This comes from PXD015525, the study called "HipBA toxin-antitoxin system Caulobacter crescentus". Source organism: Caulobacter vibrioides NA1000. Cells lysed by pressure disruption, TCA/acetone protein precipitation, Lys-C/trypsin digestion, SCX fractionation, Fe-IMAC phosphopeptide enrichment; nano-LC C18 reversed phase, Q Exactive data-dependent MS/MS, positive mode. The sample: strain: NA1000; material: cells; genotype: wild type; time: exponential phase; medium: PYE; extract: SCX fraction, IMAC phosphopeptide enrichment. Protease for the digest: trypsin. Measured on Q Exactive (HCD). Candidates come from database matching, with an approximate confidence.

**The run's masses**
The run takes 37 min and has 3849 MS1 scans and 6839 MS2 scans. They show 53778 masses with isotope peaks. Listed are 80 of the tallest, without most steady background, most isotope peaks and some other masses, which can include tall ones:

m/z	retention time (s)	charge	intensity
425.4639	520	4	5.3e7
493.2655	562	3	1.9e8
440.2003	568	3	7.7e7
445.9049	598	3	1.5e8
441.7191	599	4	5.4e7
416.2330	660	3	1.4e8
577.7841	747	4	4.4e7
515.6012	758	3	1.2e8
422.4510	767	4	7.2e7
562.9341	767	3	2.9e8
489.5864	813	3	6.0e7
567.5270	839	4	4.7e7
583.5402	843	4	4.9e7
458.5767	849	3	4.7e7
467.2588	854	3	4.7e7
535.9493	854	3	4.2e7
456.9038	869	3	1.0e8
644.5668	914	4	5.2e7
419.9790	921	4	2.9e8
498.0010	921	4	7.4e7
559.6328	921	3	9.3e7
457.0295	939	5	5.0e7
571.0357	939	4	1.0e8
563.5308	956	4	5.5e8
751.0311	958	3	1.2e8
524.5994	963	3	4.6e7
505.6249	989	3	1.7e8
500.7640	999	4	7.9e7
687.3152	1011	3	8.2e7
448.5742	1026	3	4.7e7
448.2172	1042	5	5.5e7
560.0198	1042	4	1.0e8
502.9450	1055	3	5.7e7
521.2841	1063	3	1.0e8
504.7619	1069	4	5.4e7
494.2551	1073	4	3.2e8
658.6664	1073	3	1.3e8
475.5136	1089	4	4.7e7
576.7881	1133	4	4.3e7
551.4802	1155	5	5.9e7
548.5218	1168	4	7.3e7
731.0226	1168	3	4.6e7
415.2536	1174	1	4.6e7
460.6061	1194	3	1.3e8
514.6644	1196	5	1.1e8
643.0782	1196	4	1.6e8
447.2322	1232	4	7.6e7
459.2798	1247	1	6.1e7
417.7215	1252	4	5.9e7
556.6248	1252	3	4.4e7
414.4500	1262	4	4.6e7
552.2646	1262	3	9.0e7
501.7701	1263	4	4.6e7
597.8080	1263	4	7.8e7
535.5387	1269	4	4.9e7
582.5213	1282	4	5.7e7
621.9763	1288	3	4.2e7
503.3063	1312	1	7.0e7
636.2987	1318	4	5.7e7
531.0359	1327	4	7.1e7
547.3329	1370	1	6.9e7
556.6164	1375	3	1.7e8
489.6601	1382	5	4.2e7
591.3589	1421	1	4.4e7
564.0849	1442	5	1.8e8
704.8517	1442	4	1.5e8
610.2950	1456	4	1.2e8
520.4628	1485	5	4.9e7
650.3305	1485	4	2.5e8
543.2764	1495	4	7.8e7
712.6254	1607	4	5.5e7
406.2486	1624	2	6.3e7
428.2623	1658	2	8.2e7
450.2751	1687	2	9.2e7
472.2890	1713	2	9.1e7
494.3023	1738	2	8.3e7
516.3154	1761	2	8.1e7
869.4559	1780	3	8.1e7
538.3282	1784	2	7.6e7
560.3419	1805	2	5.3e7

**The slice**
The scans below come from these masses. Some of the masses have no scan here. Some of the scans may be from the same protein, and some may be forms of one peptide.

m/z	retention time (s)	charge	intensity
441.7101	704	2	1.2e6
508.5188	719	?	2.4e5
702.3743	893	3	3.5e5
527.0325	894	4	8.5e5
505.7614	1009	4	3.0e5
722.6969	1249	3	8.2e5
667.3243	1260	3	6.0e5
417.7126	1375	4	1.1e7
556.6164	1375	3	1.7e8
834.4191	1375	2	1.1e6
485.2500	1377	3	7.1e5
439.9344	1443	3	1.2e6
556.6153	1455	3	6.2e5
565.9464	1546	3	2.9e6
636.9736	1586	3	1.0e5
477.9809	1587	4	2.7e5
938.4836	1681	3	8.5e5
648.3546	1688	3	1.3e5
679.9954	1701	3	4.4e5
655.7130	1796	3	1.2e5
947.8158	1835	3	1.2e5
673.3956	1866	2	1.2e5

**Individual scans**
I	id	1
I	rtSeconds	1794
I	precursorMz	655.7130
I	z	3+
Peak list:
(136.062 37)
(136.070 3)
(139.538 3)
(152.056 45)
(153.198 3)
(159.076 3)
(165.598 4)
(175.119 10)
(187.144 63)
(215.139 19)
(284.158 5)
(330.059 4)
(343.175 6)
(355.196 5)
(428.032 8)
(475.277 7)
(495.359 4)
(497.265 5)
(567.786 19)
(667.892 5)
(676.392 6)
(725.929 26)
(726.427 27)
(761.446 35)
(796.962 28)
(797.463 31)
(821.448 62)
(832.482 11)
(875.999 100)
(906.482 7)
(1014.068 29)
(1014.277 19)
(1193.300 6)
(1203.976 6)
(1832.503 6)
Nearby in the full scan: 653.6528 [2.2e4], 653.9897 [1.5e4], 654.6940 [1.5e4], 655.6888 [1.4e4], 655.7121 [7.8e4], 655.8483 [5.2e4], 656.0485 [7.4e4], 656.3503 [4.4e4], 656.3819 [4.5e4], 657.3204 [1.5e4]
Annotation:
m/z 175.119: y1+
m/z 676.392: y12++
m/z 725.929: y13++
m/z 761.446: y14++
m/z 796.962: y15++
m/z 832.482: y16++
m/z 875.999: y17++
m/z 215.139: b2+
m/z 284.158: b3-H2O+
m/z 355.196: b4-H2O+
m/z 187.144: a2+
m/z 159.076: int SA
m/z 726.427: y13++ M+1
m/z 797.463: y15++ M+1
Assignment: TLSAAAVQNLIGILPGRDR, 0.90

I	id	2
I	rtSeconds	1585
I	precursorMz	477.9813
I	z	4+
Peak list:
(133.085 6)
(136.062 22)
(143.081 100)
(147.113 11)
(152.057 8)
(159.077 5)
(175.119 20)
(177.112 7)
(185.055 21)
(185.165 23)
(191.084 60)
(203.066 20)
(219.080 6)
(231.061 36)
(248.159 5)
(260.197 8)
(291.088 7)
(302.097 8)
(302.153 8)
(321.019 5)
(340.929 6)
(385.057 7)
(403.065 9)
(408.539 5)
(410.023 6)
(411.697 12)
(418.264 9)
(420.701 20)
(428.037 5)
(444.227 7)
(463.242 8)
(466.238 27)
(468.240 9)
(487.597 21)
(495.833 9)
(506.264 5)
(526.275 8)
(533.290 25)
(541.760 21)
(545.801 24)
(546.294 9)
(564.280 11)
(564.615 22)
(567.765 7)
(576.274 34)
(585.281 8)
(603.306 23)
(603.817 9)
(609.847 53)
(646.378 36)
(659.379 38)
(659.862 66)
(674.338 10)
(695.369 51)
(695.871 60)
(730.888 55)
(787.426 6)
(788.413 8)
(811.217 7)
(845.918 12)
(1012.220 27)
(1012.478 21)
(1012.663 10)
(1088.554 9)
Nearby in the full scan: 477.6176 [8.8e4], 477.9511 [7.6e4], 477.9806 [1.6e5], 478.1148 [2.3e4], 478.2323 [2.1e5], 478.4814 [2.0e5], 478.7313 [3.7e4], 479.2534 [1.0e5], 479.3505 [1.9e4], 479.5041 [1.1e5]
Annotation:
m/z 175.119: y1+
m/z 466.238: y3+
m/z 603.306: y4+
m/z 302.153: y4++
m/z 674.338: y5+
m/z 787.426: y6+
m/z 545.801: y8++
m/z 659.862: y10++
m/z 695.369: y11++
m/z 730.888: y12++
m/z 487.597: y12+++
m/z 788.413: y13++
m/z 845.918: y14++
m/z 564.280: y14+++
m/z 219.080: b2+
m/z 191.084: a2+
m/z 302.097: int DDA
m/z 564.615: y14+++ M+1
m/z 695.871: y11++ M+1
Assignment: SMDDAALDRFLAHYQR, 0.99

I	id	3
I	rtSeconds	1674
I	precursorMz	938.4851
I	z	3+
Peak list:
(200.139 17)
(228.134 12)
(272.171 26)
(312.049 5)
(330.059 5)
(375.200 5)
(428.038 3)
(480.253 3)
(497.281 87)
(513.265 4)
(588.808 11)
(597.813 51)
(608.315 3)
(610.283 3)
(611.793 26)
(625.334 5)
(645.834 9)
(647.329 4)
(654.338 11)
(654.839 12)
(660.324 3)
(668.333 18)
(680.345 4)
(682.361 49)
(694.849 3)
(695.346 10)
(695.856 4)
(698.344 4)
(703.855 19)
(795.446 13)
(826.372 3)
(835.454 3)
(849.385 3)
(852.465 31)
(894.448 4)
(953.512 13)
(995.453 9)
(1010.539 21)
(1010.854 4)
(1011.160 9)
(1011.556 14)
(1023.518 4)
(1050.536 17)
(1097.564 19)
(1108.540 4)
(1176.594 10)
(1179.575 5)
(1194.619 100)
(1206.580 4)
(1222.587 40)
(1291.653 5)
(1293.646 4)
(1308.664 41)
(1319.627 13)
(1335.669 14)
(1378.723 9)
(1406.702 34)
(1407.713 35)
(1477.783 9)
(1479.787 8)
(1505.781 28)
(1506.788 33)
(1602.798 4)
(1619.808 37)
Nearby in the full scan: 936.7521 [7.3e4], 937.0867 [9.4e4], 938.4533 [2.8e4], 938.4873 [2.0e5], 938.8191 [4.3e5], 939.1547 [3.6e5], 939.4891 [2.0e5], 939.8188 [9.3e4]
Annotation:
m/z 272.171: y2+
m/z 497.281: y5+
m/z 625.334: y6+
m/z 682.361: y7+
m/z 795.446: y8+
m/z 852.465: y9+
m/z 953.512: y10+
m/z 1010.539: y11+
m/z 1097.564: y12+
m/z 1194.619: y13+
m/z 597.813: y13++
m/z 1308.664: y14+
m/z 654.839: y14++
m/z 1407.713: y15+
m/z 1293.646: y25++
m/z 228.134: b2+
m/z 375.200: b3+
m/z 1050.536: b8+
m/z 1222.587: b10+
m/z 611.793: b10++
m/z 1335.669: b11+
m/z 668.333: b11++
m/z 1406.702: b12+
m/z 703.855: b12++
m/z 1505.781: b13+
m/z 1619.808: b14+
m/z 480.253: y5-NH3+
m/z 608.315: y6-NH3+
m/z 1176.594: y13-H2O+
m/z 588.808: y13-H2O++
m/z 645.834: y14-H2O++
m/z 695.856: y15-NH3++
m/z 694.849: b12-H2O++
m/z 695.346: b12-NH3++
m/z 1602.798: b14-NH3+
m/z 200.139: a2+
m/z 1477.783: a13+
m/z 513.265: int PSGTGL
m/z 1506.788: b13+ M+1
Assignment: NLFNERYLGDLAVNPSGTGLGQPGAPR, 0.99

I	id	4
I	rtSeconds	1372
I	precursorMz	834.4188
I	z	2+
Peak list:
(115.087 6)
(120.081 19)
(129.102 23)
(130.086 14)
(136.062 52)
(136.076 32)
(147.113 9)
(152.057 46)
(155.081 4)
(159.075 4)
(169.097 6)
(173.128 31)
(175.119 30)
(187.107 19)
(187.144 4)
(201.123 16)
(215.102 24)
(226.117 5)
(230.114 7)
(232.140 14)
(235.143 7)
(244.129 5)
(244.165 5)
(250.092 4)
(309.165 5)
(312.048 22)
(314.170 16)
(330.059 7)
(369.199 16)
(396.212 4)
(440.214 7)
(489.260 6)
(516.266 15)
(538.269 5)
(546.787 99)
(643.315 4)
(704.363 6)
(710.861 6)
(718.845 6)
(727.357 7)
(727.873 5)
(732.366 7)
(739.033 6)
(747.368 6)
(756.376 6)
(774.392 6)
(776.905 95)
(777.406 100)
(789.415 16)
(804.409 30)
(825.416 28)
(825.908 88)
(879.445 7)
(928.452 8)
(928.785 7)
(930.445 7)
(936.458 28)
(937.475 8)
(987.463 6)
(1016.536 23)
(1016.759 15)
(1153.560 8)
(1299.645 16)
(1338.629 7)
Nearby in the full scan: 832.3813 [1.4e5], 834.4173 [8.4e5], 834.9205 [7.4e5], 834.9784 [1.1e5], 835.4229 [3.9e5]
Annotation:
m/z 175.119: y1+
m/z 232.140: y2+
m/z 369.199: y3+
m/z 516.266: y4+
m/z 879.445: y7+
m/z 936.458: y8+
m/z 546.787: y9++
m/z 776.905: y13++
m/z 215.102: b2+
m/z 314.170: b3+
m/z 732.366: b6+
m/z 1299.645: b11+
m/z 718.845: b12++
m/z 747.368: b13++
m/z 538.269: y9-NH3++
m/z 187.107: a2+
m/z 825.416: precursor-H2O++
m/z 825.908: precursor-NH3++
m/z 120.081: imm F
m/z 136.076: imm Y
m/z 777.406: y13++ M+1
Assignment: DVVFDRGSYIFHGR, 0.99

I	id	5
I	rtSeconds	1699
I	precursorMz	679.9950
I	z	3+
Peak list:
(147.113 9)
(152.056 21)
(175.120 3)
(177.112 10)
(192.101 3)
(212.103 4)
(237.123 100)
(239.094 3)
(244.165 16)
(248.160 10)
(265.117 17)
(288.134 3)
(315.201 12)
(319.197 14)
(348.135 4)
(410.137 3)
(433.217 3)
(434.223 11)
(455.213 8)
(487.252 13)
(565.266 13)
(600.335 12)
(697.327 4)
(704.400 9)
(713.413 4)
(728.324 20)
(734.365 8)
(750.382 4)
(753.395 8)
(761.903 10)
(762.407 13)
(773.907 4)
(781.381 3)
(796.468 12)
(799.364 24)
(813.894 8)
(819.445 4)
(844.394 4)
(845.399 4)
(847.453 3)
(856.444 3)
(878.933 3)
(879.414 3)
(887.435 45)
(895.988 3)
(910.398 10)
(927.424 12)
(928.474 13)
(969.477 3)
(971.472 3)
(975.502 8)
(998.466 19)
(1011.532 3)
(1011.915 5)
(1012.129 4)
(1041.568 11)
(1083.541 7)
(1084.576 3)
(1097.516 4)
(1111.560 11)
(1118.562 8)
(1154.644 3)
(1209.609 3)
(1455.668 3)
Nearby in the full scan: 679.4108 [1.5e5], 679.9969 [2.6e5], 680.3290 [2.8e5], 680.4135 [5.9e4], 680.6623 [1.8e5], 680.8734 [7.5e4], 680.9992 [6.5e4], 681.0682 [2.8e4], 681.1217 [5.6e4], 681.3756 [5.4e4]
Annotation:
m/z 147.113: y1+
m/z 248.160: y2+
m/z 319.197: y3+
m/z 434.223: y4+
m/z 565.266: y5+
m/z 728.324: y6+
m/z 799.364: y7+
m/z 927.424: y8+
m/z 1097.516: y10+
m/z 813.894: y14++
m/z 887.435: y15++
m/z 265.117: b2+
m/z 697.327: b5+
m/z 844.394: b6+
m/z 998.466: b8+
m/z 1111.560: b9+
m/z 910.398: y8-NH3+
m/z 455.213: y8-H2O++
m/z 878.933: y15-NH3++
m/z 237.123: a2+
m/z 410.137: int YMD
m/z 433.217: int FER
m/z 845.399: b6+ M+1
Assignment: TYFERFPGIQAYMDATK, 0.99

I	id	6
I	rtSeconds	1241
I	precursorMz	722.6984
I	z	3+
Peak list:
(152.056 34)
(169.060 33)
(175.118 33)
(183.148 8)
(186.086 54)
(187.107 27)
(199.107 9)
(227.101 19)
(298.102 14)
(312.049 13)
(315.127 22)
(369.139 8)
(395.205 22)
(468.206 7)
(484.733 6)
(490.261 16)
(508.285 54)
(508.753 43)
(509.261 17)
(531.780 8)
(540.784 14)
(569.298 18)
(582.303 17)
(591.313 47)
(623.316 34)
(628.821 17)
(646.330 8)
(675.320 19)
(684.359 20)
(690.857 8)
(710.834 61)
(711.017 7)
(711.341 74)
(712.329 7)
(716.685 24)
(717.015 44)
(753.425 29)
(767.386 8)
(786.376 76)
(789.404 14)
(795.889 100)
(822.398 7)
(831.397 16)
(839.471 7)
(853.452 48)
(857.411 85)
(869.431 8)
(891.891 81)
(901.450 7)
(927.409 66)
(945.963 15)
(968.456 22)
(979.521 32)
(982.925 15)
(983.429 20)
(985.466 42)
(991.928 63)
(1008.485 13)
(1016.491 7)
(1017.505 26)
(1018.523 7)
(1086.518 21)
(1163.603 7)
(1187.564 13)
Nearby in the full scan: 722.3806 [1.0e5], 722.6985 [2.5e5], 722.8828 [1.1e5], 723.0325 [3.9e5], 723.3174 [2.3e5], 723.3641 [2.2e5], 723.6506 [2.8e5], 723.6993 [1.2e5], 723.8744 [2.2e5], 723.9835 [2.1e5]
Annotation:
m/z 175.118: y1+
m/z 395.205: y3+
m/z 508.285: y4+
m/z 623.316: y5+
m/z 786.376: y6+
m/z 857.411: y7+
m/z 985.466: y8+
m/z 1086.518: y9+
m/z 1187.564: y10+
m/z 753.425: b6+
m/z 979.521: b8+
m/z 490.261: b8++
m/z 540.784: b9++
m/z 591.313: b10++
m/z 690.857: b12++
m/z 968.456: y8-NH3+
m/z 484.733: y8-NH3++
m/z 531.780: b9-H2O++
m/z 1163.603: b10-H2O+
m/z 582.303: b10-H2O++
m/z 646.330: b11-H2O++
m/z 716.685: precursor-H2O+++
m/z 717.015: precursor-NH3+++
Assignment: [+27.9949]-KLTRPEPETTQAYDLGYR, 0.70; alternatively K[+27.9949]LTRPEPETTQAYDLGYR, 0.15

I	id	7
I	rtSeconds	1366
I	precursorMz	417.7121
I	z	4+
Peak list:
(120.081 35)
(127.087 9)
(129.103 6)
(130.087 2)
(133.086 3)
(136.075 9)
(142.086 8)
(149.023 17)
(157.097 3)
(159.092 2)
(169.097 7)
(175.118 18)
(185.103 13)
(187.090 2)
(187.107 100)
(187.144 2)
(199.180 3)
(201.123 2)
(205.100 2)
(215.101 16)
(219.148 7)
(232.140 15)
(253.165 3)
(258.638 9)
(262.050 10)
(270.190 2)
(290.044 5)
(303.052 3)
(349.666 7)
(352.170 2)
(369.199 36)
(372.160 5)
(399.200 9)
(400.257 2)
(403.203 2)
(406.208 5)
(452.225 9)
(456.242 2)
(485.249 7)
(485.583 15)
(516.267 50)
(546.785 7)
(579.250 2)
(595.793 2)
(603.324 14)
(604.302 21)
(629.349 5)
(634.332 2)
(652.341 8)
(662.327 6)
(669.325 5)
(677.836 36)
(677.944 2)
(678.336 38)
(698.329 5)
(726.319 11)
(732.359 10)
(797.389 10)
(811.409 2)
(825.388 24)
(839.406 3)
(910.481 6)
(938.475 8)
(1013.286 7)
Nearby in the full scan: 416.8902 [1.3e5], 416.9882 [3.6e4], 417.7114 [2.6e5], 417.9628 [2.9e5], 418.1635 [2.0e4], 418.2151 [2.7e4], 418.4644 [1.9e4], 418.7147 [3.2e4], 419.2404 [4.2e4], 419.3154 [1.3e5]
The same neutral mass as scan 4, at another charge and at about the same time. Recurring here: that scan's b2+, b6+, y1+, y2+, y3+, y4+ and y9++.
Annotation:
m/z 175.118: y1+
m/z 232.140: y2+
m/z 369.199: y3+
m/z 185.103: y3++
m/z 516.267: y4+
m/z 258.638: y4++
m/z 629.349: y5+
m/z 546.785: y9++
m/z 604.302: y10++
m/z 403.203: y10+++
m/z 677.836: y11++
m/z 452.225: y11+++
m/z 485.249: y12+++
m/z 215.101: b2+
m/z 732.359: b6+
m/z 352.170: y3-NH3+
m/z 595.793: y10-NH3++
m/z 669.325: y11-NH3++
m/z 187.107: a2+
m/z 120.081: imm F
m/z 136.075: imm Y
m/z 678.336: y11++ M+1
Assignment: DVVFDRGSYIFHGR, 0.99

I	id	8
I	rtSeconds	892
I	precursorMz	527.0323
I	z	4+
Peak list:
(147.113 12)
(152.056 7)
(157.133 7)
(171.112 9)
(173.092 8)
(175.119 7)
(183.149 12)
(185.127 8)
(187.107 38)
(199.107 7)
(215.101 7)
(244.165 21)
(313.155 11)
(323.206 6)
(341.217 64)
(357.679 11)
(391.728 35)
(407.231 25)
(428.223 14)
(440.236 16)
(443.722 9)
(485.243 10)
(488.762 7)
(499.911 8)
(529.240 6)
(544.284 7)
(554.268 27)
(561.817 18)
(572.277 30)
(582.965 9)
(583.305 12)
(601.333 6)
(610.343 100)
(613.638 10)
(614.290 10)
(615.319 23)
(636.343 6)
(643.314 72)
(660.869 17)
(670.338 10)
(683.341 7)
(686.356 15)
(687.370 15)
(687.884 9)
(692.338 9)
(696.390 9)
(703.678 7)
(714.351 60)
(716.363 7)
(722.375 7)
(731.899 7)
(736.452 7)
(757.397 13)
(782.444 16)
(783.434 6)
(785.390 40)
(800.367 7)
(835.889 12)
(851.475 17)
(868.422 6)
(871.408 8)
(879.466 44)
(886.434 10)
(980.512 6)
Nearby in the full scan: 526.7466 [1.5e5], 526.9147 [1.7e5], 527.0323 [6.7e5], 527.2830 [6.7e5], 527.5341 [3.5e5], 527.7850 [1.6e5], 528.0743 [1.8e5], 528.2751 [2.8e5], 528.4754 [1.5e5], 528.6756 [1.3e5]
Annotation:
m/z 147.113: y1+
m/z 244.165: y2+
m/z 341.217: y3+
m/z 171.112: y3++
m/z 851.475: y8+
m/z 561.817: y11++
m/z 610.343: y12++
m/z 407.231: y12+++
m/z 660.869: y13++
m/z 696.390: y14++
m/z 731.899: y15++
m/z 428.223: b4+
m/z 485.243: b5+
m/z 572.277: b6+
m/z 643.314: b7+
m/z 714.351: b8+
m/z 357.679: b8++
m/z 785.390: b9+
m/z 886.434: b10+
m/z 443.722: b10++
m/z 323.206: y3-H2O+
m/z 601.333: y12-H2O++
m/z 554.268: b6-H2O+
m/z 313.155: b7-H2O++
m/z 868.422: b10-H2O+
m/z 544.284: a6+
m/z 615.319: a7+
m/z 686.356: a8+
m/z 757.397: a9+
m/z 173.092: int AT
m/z 199.107: int TP
Assignment: RVGDGSAAATPGTLDRPAAPPK, 0.99

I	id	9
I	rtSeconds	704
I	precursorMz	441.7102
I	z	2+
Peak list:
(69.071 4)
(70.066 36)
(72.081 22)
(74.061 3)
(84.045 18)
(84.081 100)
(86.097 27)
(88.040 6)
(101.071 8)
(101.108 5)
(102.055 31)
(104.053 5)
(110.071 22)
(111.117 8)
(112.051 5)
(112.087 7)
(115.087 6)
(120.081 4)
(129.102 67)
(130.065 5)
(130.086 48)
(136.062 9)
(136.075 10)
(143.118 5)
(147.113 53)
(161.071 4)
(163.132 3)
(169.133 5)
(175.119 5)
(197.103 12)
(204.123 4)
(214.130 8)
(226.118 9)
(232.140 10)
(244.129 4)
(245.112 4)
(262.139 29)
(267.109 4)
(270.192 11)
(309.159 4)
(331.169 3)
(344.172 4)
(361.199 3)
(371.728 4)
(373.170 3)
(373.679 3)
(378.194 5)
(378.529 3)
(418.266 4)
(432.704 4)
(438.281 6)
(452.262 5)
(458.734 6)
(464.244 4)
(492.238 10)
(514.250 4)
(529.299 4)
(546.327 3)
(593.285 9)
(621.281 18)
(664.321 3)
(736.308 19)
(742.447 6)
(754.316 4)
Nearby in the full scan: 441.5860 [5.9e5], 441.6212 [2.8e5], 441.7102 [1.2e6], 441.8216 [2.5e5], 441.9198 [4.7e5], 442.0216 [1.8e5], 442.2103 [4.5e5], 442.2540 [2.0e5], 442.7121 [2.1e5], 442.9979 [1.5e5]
Annotation:
m/z 147.113: y1+
m/z 262.139: y2+
m/z 214.130: b2+
m/z 361.199: b3+
m/z 492.238: b4+
m/z 621.281: b5+
m/z 736.308: b6+
m/z 129.102: y1-H2O+
m/z 130.086: y1-NH3+
m/z 244.129: y2-H2O+
m/z 245.112: y2-NH3+
m/z 373.170: y3-H2O+
m/z 197.103: b2-NH3+
m/z 344.172: b3-NH3+
m/z 464.244: a4+
m/z 593.285: a5+
m/z 432.704: precursor-H2O++
m/z 84.045: imm E-H2O
m/z 84.081: imm K-NH3
m/z 88.040: imm D
m/z 101.108: imm K
m/z 102.055: imm E
m/z 104.053: imm M
m/z 112.087: imm R-NH3
m/z 120.081: imm F
Assignment: GRFMEDK, 0.98
Probable co-eluting peptide: KSVHEPVQTGLK (3+), giving y4+ 418.266, b4+ 452.262, y5+ 546.327, y7+ 742.447

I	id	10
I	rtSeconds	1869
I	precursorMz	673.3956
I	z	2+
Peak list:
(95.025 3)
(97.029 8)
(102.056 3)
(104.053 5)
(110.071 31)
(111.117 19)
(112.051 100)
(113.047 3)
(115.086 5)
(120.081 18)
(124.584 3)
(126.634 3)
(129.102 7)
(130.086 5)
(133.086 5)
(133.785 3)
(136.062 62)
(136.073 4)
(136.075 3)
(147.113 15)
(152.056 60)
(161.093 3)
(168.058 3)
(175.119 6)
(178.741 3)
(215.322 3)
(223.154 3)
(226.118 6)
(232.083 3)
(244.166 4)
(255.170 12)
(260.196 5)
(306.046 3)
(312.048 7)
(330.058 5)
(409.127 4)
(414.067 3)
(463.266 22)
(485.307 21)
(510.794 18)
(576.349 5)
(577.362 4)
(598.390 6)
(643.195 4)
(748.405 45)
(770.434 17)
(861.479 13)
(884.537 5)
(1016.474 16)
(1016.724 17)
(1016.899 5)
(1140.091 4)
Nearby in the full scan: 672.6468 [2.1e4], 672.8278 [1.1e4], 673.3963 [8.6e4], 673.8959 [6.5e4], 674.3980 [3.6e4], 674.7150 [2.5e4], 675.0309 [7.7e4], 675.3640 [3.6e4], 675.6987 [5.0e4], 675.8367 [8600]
Annotation:
m/z 147.113: y1+
m/z 260.196: y2+
m/z 485.307: y4+
m/z 598.390: y5+
m/z 770.434: y7+
m/z 510.794: y9++
m/z 255.170: b2+
m/z 463.266: b4+
m/z 576.349: b5+
m/z 748.405: b7+
m/z 861.479: b8+
m/z 129.102: y1-H2O+
m/z 130.086: y1-NH3+
m/z 110.071: imm H
Assignment: [+27.9949]-LLAHIGDIPQLK, 0.90

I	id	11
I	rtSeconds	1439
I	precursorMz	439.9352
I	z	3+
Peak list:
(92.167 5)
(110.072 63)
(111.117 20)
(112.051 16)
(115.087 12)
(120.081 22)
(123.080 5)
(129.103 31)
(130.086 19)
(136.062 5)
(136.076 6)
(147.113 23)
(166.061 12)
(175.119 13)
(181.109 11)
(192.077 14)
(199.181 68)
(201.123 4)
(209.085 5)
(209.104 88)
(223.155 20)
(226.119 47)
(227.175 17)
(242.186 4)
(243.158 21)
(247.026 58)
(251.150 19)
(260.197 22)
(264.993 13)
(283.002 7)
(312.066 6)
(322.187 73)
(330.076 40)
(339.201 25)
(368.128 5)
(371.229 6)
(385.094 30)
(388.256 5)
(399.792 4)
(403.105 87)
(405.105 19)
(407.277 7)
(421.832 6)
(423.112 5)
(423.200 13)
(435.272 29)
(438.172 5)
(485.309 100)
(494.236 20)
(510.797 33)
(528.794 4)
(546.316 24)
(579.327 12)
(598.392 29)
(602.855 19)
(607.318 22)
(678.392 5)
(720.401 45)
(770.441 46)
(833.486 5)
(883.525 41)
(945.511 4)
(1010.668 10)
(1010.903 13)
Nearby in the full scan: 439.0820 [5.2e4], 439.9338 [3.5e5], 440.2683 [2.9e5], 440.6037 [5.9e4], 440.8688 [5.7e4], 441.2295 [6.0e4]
Compared with scan 10, this peptide measures about 27.99 Da lighter. Recurring here: scan 10's y1+, y2+, y4+, y5+, y7+ and y9++. Moved by the same mass: that scan's b2+ to 227.175, b4+ to 435.272, b7+ to 720.401, b8+ to 833.486.
Annotation:
m/z 147.113: y1+
m/z 260.197: y2+
m/z 388.256: y3+
m/z 485.309: y4+
m/z 243.158: y4++
m/z 598.392: y5+
m/z 770.441: y7+
m/z 883.525: y8+
m/z 510.797: y9++
m/z 546.316: y10++
m/z 602.855: y11++
m/z 227.175: b2+
m/z 435.272: b4+
m/z 720.401: b7+
m/z 833.486: b8+
m/z 129.103: y1-H2O+
m/z 130.086: y1-NH3+
m/z 242.186: y2-H2O+
m/z 371.229: y3-NH3+
m/z 199.181: a2+
m/z 407.277: a4+
m/z 181.109: int AH-CO
m/z 209.104: int AH
m/z 223.155: int HI-CO
m/z 226.119: int PQ
m/z 251.150: int HI
m/z 322.187: int LAH
m/z 339.201: int IPQ
m/z 423.200: int HIGD
m/z 110.072: imm H
Assignment: LLAHIGDIPQLK, 0.99

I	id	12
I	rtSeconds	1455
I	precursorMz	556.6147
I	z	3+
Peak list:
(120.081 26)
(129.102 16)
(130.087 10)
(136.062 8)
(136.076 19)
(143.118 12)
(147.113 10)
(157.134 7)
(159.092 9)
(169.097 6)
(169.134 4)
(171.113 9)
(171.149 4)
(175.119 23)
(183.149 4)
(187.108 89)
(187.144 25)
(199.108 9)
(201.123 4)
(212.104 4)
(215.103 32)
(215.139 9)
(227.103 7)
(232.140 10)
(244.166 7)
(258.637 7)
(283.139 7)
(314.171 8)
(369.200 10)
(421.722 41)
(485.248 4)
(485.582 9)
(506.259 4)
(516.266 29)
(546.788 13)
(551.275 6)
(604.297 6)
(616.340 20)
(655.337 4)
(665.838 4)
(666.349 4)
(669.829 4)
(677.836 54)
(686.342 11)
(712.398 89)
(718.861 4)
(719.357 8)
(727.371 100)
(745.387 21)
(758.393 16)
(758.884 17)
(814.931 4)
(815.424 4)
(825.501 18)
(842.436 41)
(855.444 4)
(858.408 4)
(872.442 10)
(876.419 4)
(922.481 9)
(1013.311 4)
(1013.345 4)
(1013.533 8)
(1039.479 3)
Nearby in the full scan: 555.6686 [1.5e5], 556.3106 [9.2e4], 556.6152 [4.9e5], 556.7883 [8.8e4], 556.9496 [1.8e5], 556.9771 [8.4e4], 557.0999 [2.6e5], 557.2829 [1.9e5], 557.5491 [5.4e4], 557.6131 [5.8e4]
Same neutral mass as scan 4, in a different charge state. Recurring here: that scan's b2+, b3+, y1+, y2+, y3+, y4+ and y9++.
Annotation:
m/z 175.119: y1+
m/z 232.140: y2+
m/z 369.200: y3+
m/z 516.266: y4+
m/z 258.637: y4++
m/z 546.788: y9++
m/z 604.297: y10++
m/z 677.836: y11++
m/z 727.371: y12++
m/z 485.248: y12+++
m/z 215.103: b2+
m/z 314.171: b3+
m/z 876.419: b8+
m/z 1039.479: b9+
m/z 858.408: b8-H2O+
m/z 187.108: a2+
m/z 120.081: imm F
m/z 136.076: imm Y
Assignment: DVVFDRGSYIFHGR, 0.99

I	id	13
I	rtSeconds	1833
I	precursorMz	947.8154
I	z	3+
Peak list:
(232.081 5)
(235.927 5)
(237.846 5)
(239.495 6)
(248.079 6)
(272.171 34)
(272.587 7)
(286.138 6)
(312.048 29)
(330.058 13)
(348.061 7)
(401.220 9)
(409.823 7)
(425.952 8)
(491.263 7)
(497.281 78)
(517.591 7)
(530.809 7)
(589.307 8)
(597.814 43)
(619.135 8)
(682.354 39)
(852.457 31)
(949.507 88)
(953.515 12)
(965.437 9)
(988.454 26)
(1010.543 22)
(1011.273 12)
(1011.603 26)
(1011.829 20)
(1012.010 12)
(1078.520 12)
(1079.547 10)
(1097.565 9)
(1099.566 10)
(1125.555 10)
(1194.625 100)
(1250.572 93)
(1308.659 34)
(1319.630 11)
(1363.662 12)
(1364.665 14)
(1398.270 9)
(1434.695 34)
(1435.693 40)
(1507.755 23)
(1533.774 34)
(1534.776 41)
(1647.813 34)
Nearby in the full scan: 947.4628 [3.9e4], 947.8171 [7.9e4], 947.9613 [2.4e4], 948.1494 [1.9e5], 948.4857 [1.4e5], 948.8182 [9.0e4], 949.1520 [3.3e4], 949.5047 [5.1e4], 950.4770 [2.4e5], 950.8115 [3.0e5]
Annotation:
m/z 272.171: y2+
m/z 497.281: y5+
m/z 682.354: y7+
m/z 852.457: y9+
m/z 953.515: y10+
m/z 1010.543: y11+
m/z 1097.565: y12+
m/z 1194.625: y13+
m/z 597.814: y13++
m/z 1308.659: y14+
m/z 965.437: b7+
m/z 1078.520: b8+
m/z 1250.572: b10+
m/z 1363.662: b11+
m/z 1434.695: b12+
m/z 1533.774: b13+
m/z 1647.813: b14+
m/z 1079.547: y12-H2O+
m/z 589.307: y13-NH3++
m/z 1012.010: y21-NH3++
m/z 286.138: int LGD
m/z 1364.665: b11+ M+1
m/z 1435.693: b12+ M+1
m/z 1534.776: b13+ M+1
Assignment: [+27.9949]-NLFNERYLGDLAVNPSGTGLGQPGAPR, 0.45

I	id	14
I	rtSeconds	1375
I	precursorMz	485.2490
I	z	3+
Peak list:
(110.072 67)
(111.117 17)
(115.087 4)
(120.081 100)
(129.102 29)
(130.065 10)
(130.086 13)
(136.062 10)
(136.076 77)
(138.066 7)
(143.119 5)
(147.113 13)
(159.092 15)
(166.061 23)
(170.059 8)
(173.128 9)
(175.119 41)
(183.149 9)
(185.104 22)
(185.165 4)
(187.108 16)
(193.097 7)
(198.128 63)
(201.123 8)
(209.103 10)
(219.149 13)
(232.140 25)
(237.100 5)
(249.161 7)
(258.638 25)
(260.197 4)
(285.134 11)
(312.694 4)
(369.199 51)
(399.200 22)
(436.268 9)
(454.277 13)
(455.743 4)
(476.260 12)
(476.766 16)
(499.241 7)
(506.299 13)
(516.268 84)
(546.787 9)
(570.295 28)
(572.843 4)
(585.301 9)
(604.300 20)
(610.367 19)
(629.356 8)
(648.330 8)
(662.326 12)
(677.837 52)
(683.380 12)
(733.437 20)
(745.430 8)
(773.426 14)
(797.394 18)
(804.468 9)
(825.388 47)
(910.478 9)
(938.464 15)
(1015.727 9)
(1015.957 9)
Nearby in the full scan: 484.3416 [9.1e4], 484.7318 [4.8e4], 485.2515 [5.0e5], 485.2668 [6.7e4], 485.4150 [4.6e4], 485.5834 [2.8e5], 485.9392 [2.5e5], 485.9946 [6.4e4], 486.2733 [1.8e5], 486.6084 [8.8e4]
Relative to scan 7, the neutral mass is about 214.09 Da lighter. The two peak together, so the shorter may have broken off the longer in the ion source. The peaks in common include scan 7's y3+, y3++, y4+, y4++, y5+, y9++, y10++ and y11++.
Annotation:
m/z 175.119: y1+
m/z 232.140: y2+
m/z 369.199: y3+
m/z 185.104: y3++
m/z 516.268: y4+
m/z 258.638: y4++
m/z 629.356: y5+
m/z 546.787: y9++
m/z 604.300: y10++
m/z 677.837: y11++
m/z 662.326: b6+
m/z 825.388: b7+
m/z 499.241: y4-NH3+
m/z 219.149: a2+
m/z 797.394: a7+
m/z 285.134: int FH
m/z 110.072: imm H
m/z 120.081: imm F
m/z 136.076: imm Y
Assignment: VFDRGSYIFHGR, 0.99

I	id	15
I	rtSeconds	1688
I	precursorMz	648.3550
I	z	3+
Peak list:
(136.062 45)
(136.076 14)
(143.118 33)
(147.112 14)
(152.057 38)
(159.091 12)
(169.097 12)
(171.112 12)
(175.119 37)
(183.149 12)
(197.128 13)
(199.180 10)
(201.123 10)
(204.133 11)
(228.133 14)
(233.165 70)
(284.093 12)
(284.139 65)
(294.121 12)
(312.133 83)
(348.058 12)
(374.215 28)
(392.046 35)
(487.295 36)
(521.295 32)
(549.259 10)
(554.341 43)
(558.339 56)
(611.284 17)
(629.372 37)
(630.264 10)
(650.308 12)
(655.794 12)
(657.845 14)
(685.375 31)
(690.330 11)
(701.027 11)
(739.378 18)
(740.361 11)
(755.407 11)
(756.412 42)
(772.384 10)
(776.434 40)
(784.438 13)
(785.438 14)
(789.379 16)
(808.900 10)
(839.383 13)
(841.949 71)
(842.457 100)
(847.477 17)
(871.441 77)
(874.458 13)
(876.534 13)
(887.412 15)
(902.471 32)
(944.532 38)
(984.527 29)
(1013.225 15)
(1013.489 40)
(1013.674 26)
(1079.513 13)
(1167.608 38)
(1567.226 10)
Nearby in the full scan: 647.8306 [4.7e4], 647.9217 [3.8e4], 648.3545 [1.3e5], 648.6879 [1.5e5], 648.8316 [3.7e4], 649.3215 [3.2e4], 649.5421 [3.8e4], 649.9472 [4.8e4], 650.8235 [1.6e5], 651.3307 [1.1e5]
Annotation:
m/z 175.119: y1+
m/z 374.215: y3+
m/z 487.295: y4+
m/z 558.339: y5+
m/z 629.372: y6+
m/z 776.434: y7+
m/z 847.477: y8+
m/z 944.532: y9+
m/z 521.295: y10++
m/z 784.438: y14++
m/z 841.949: y15++
m/z 789.379: b6+
m/z 902.471: b7+
m/z 1167.608: b10+
m/z 657.845: b11++
m/z 233.165: a2+
m/z 842.457: y15++ M+1
Assignment: FIDQERLPPAFAALAQR, 0.99

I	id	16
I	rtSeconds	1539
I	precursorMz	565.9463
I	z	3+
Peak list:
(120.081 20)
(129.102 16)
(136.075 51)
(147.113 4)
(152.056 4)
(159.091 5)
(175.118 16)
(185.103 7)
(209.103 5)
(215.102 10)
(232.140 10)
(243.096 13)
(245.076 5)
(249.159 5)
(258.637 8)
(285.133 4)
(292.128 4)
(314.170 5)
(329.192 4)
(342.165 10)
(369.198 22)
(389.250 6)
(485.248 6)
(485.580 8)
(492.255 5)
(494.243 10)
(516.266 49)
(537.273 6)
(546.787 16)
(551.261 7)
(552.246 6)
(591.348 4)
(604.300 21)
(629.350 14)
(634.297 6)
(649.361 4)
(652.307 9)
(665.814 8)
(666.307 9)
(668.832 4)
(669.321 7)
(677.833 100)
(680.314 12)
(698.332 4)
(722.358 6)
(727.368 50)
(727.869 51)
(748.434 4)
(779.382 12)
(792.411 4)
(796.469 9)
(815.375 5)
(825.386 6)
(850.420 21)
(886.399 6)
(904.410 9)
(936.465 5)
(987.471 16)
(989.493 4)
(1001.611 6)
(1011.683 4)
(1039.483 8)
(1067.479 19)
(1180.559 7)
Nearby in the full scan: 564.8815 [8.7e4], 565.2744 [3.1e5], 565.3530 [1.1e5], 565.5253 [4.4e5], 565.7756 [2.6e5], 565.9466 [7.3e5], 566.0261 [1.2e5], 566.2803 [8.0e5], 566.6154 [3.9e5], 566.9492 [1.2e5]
Relative to scan 4, the neutral mass is about 27.99 Da heavier. The peaks in common include scan 4's y1+, y2+, y3+, y4+, y8+ and y9++. Shifted by that mass: that scan's b2+ to 243.096, b3+ to 342.165.
Annotation:
m/z 175.118: y1+
m/z 232.140: y2+
m/z 369.198: y3+
m/z 185.103: y3++
m/z 516.266: y4+
m/z 258.637: y4++
m/z 629.350: y5+
m/z 792.411: y6+
m/z 936.465: y8+
m/z 546.787: y9++
m/z 604.300: y10++
m/z 677.833: y11++
m/z 727.368: y12++
m/z 485.248: y12+++
m/z 243.096: b2+
m/z 342.165: b3+
m/z 904.410: b8+
m/z 1067.479: b9+
m/z 1180.559: b10+
m/z 668.832: y11-H2O++
m/z 669.321: y11-NH3++
m/z 886.399: b8-H2O+
m/z 215.102: a2+
m/z 314.170: a3+
m/z 1039.483: a9+
m/z 285.133: int FH
m/z 120.081: imm F
m/z 136.075: imm Y
m/z 485.580: y12+++ M+1
m/z 727.869: y12++ M+1
Assignment: [+27.9949]-DVVFDRGSYIFHGR, 0.85

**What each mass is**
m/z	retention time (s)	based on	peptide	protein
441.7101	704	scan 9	GRFMEDK	TonB-dependent receptor (A0A0H3C4Q2)
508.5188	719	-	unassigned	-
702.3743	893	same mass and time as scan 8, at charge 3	RVGDGSAAATPGTLDRPAAPPK	polA
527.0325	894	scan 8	RVGDGSAAATPGTLDRPAAPPK	polA
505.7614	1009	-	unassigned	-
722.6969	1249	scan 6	[+27.9949]-KLTRPEPETTQAYDLGYR (site uncertain)	TonB-dependent receptor (A0A0H3C4Q2)
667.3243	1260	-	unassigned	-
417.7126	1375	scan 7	DVVFDRGSYIFHGR	rplR
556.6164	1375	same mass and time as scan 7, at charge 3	DVVFDRGSYIFHGR	rplR
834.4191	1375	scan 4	DVVFDRGSYIFHGR	rplR
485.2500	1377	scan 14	VFDRGSYIFHGR	rplR
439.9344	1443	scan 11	LLAHIGDIPQLK	polA
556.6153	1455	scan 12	DVVFDRGSYIFHGR	rplR
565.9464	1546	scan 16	[+27.9949]-DVVFDRGSYIFHGR	rplR
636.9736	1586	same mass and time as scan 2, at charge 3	SMDDAALDRFLAHYQR	Nucleoside/nucleotide kinase (A0A0H3CC04)
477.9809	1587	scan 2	SMDDAALDRFLAHYQR	Nucleoside/nucleotide kinase (A0A0H3CC04)
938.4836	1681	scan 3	NLFNERYLGDLAVNPSGTGLGQPGAPR	TonB-dependent receptor (A0A0H3C4Q2)
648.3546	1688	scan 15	FIDQERLPPAFAALAQR	Nucleoside/nucleotide kinase (A0A0H3CC04)
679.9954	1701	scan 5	TYFERFPGIQAYMDATK	polA
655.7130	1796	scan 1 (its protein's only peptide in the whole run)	TLSAAAVQNLIGILPGRDR	Vacuolar membrane protease (A0A0H3CEY6) (rests on one peptide)
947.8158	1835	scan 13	[+27.9949]-NLFNERYLGDLAVNPSGTGLGQPGAPR (only a guess)	TonB-dependent receptor (A0A0H3C4Q2), if the peptide is right
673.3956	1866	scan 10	[+27.9949]-LLAHIGDIPQLK	polA

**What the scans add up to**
- Scans 2 and 15: 2 peptides of Nucleoside/nucleotide kinase (CCNA_03004, A0A0H3CC04). These scans cover residues 15-31 and 254-269 of its 300 residues.
- Scans 3, 6 and 9: 3 peptides of TonB-dependent receptor (CCNA_00210, A0A0H3C4Q2). These scans cover residues 473-479, 588-605 and 767-793 of its 803 residues. Scan 13 may belong here too.
- Scans 4, 7, 12, 14 and 16: 2 peptides of Large ribosomal subunit protein uL18 (rplR, B8H4F0). These scans cover residues 88-101 of its 116 residues.
- Scans 5, 8, 10 and 11: 3 peptides of DNA polymerase I (polA, A0A0H3CCK5). These scans cover residues 303-324, 744-755 and 821-837 of its 963 residues.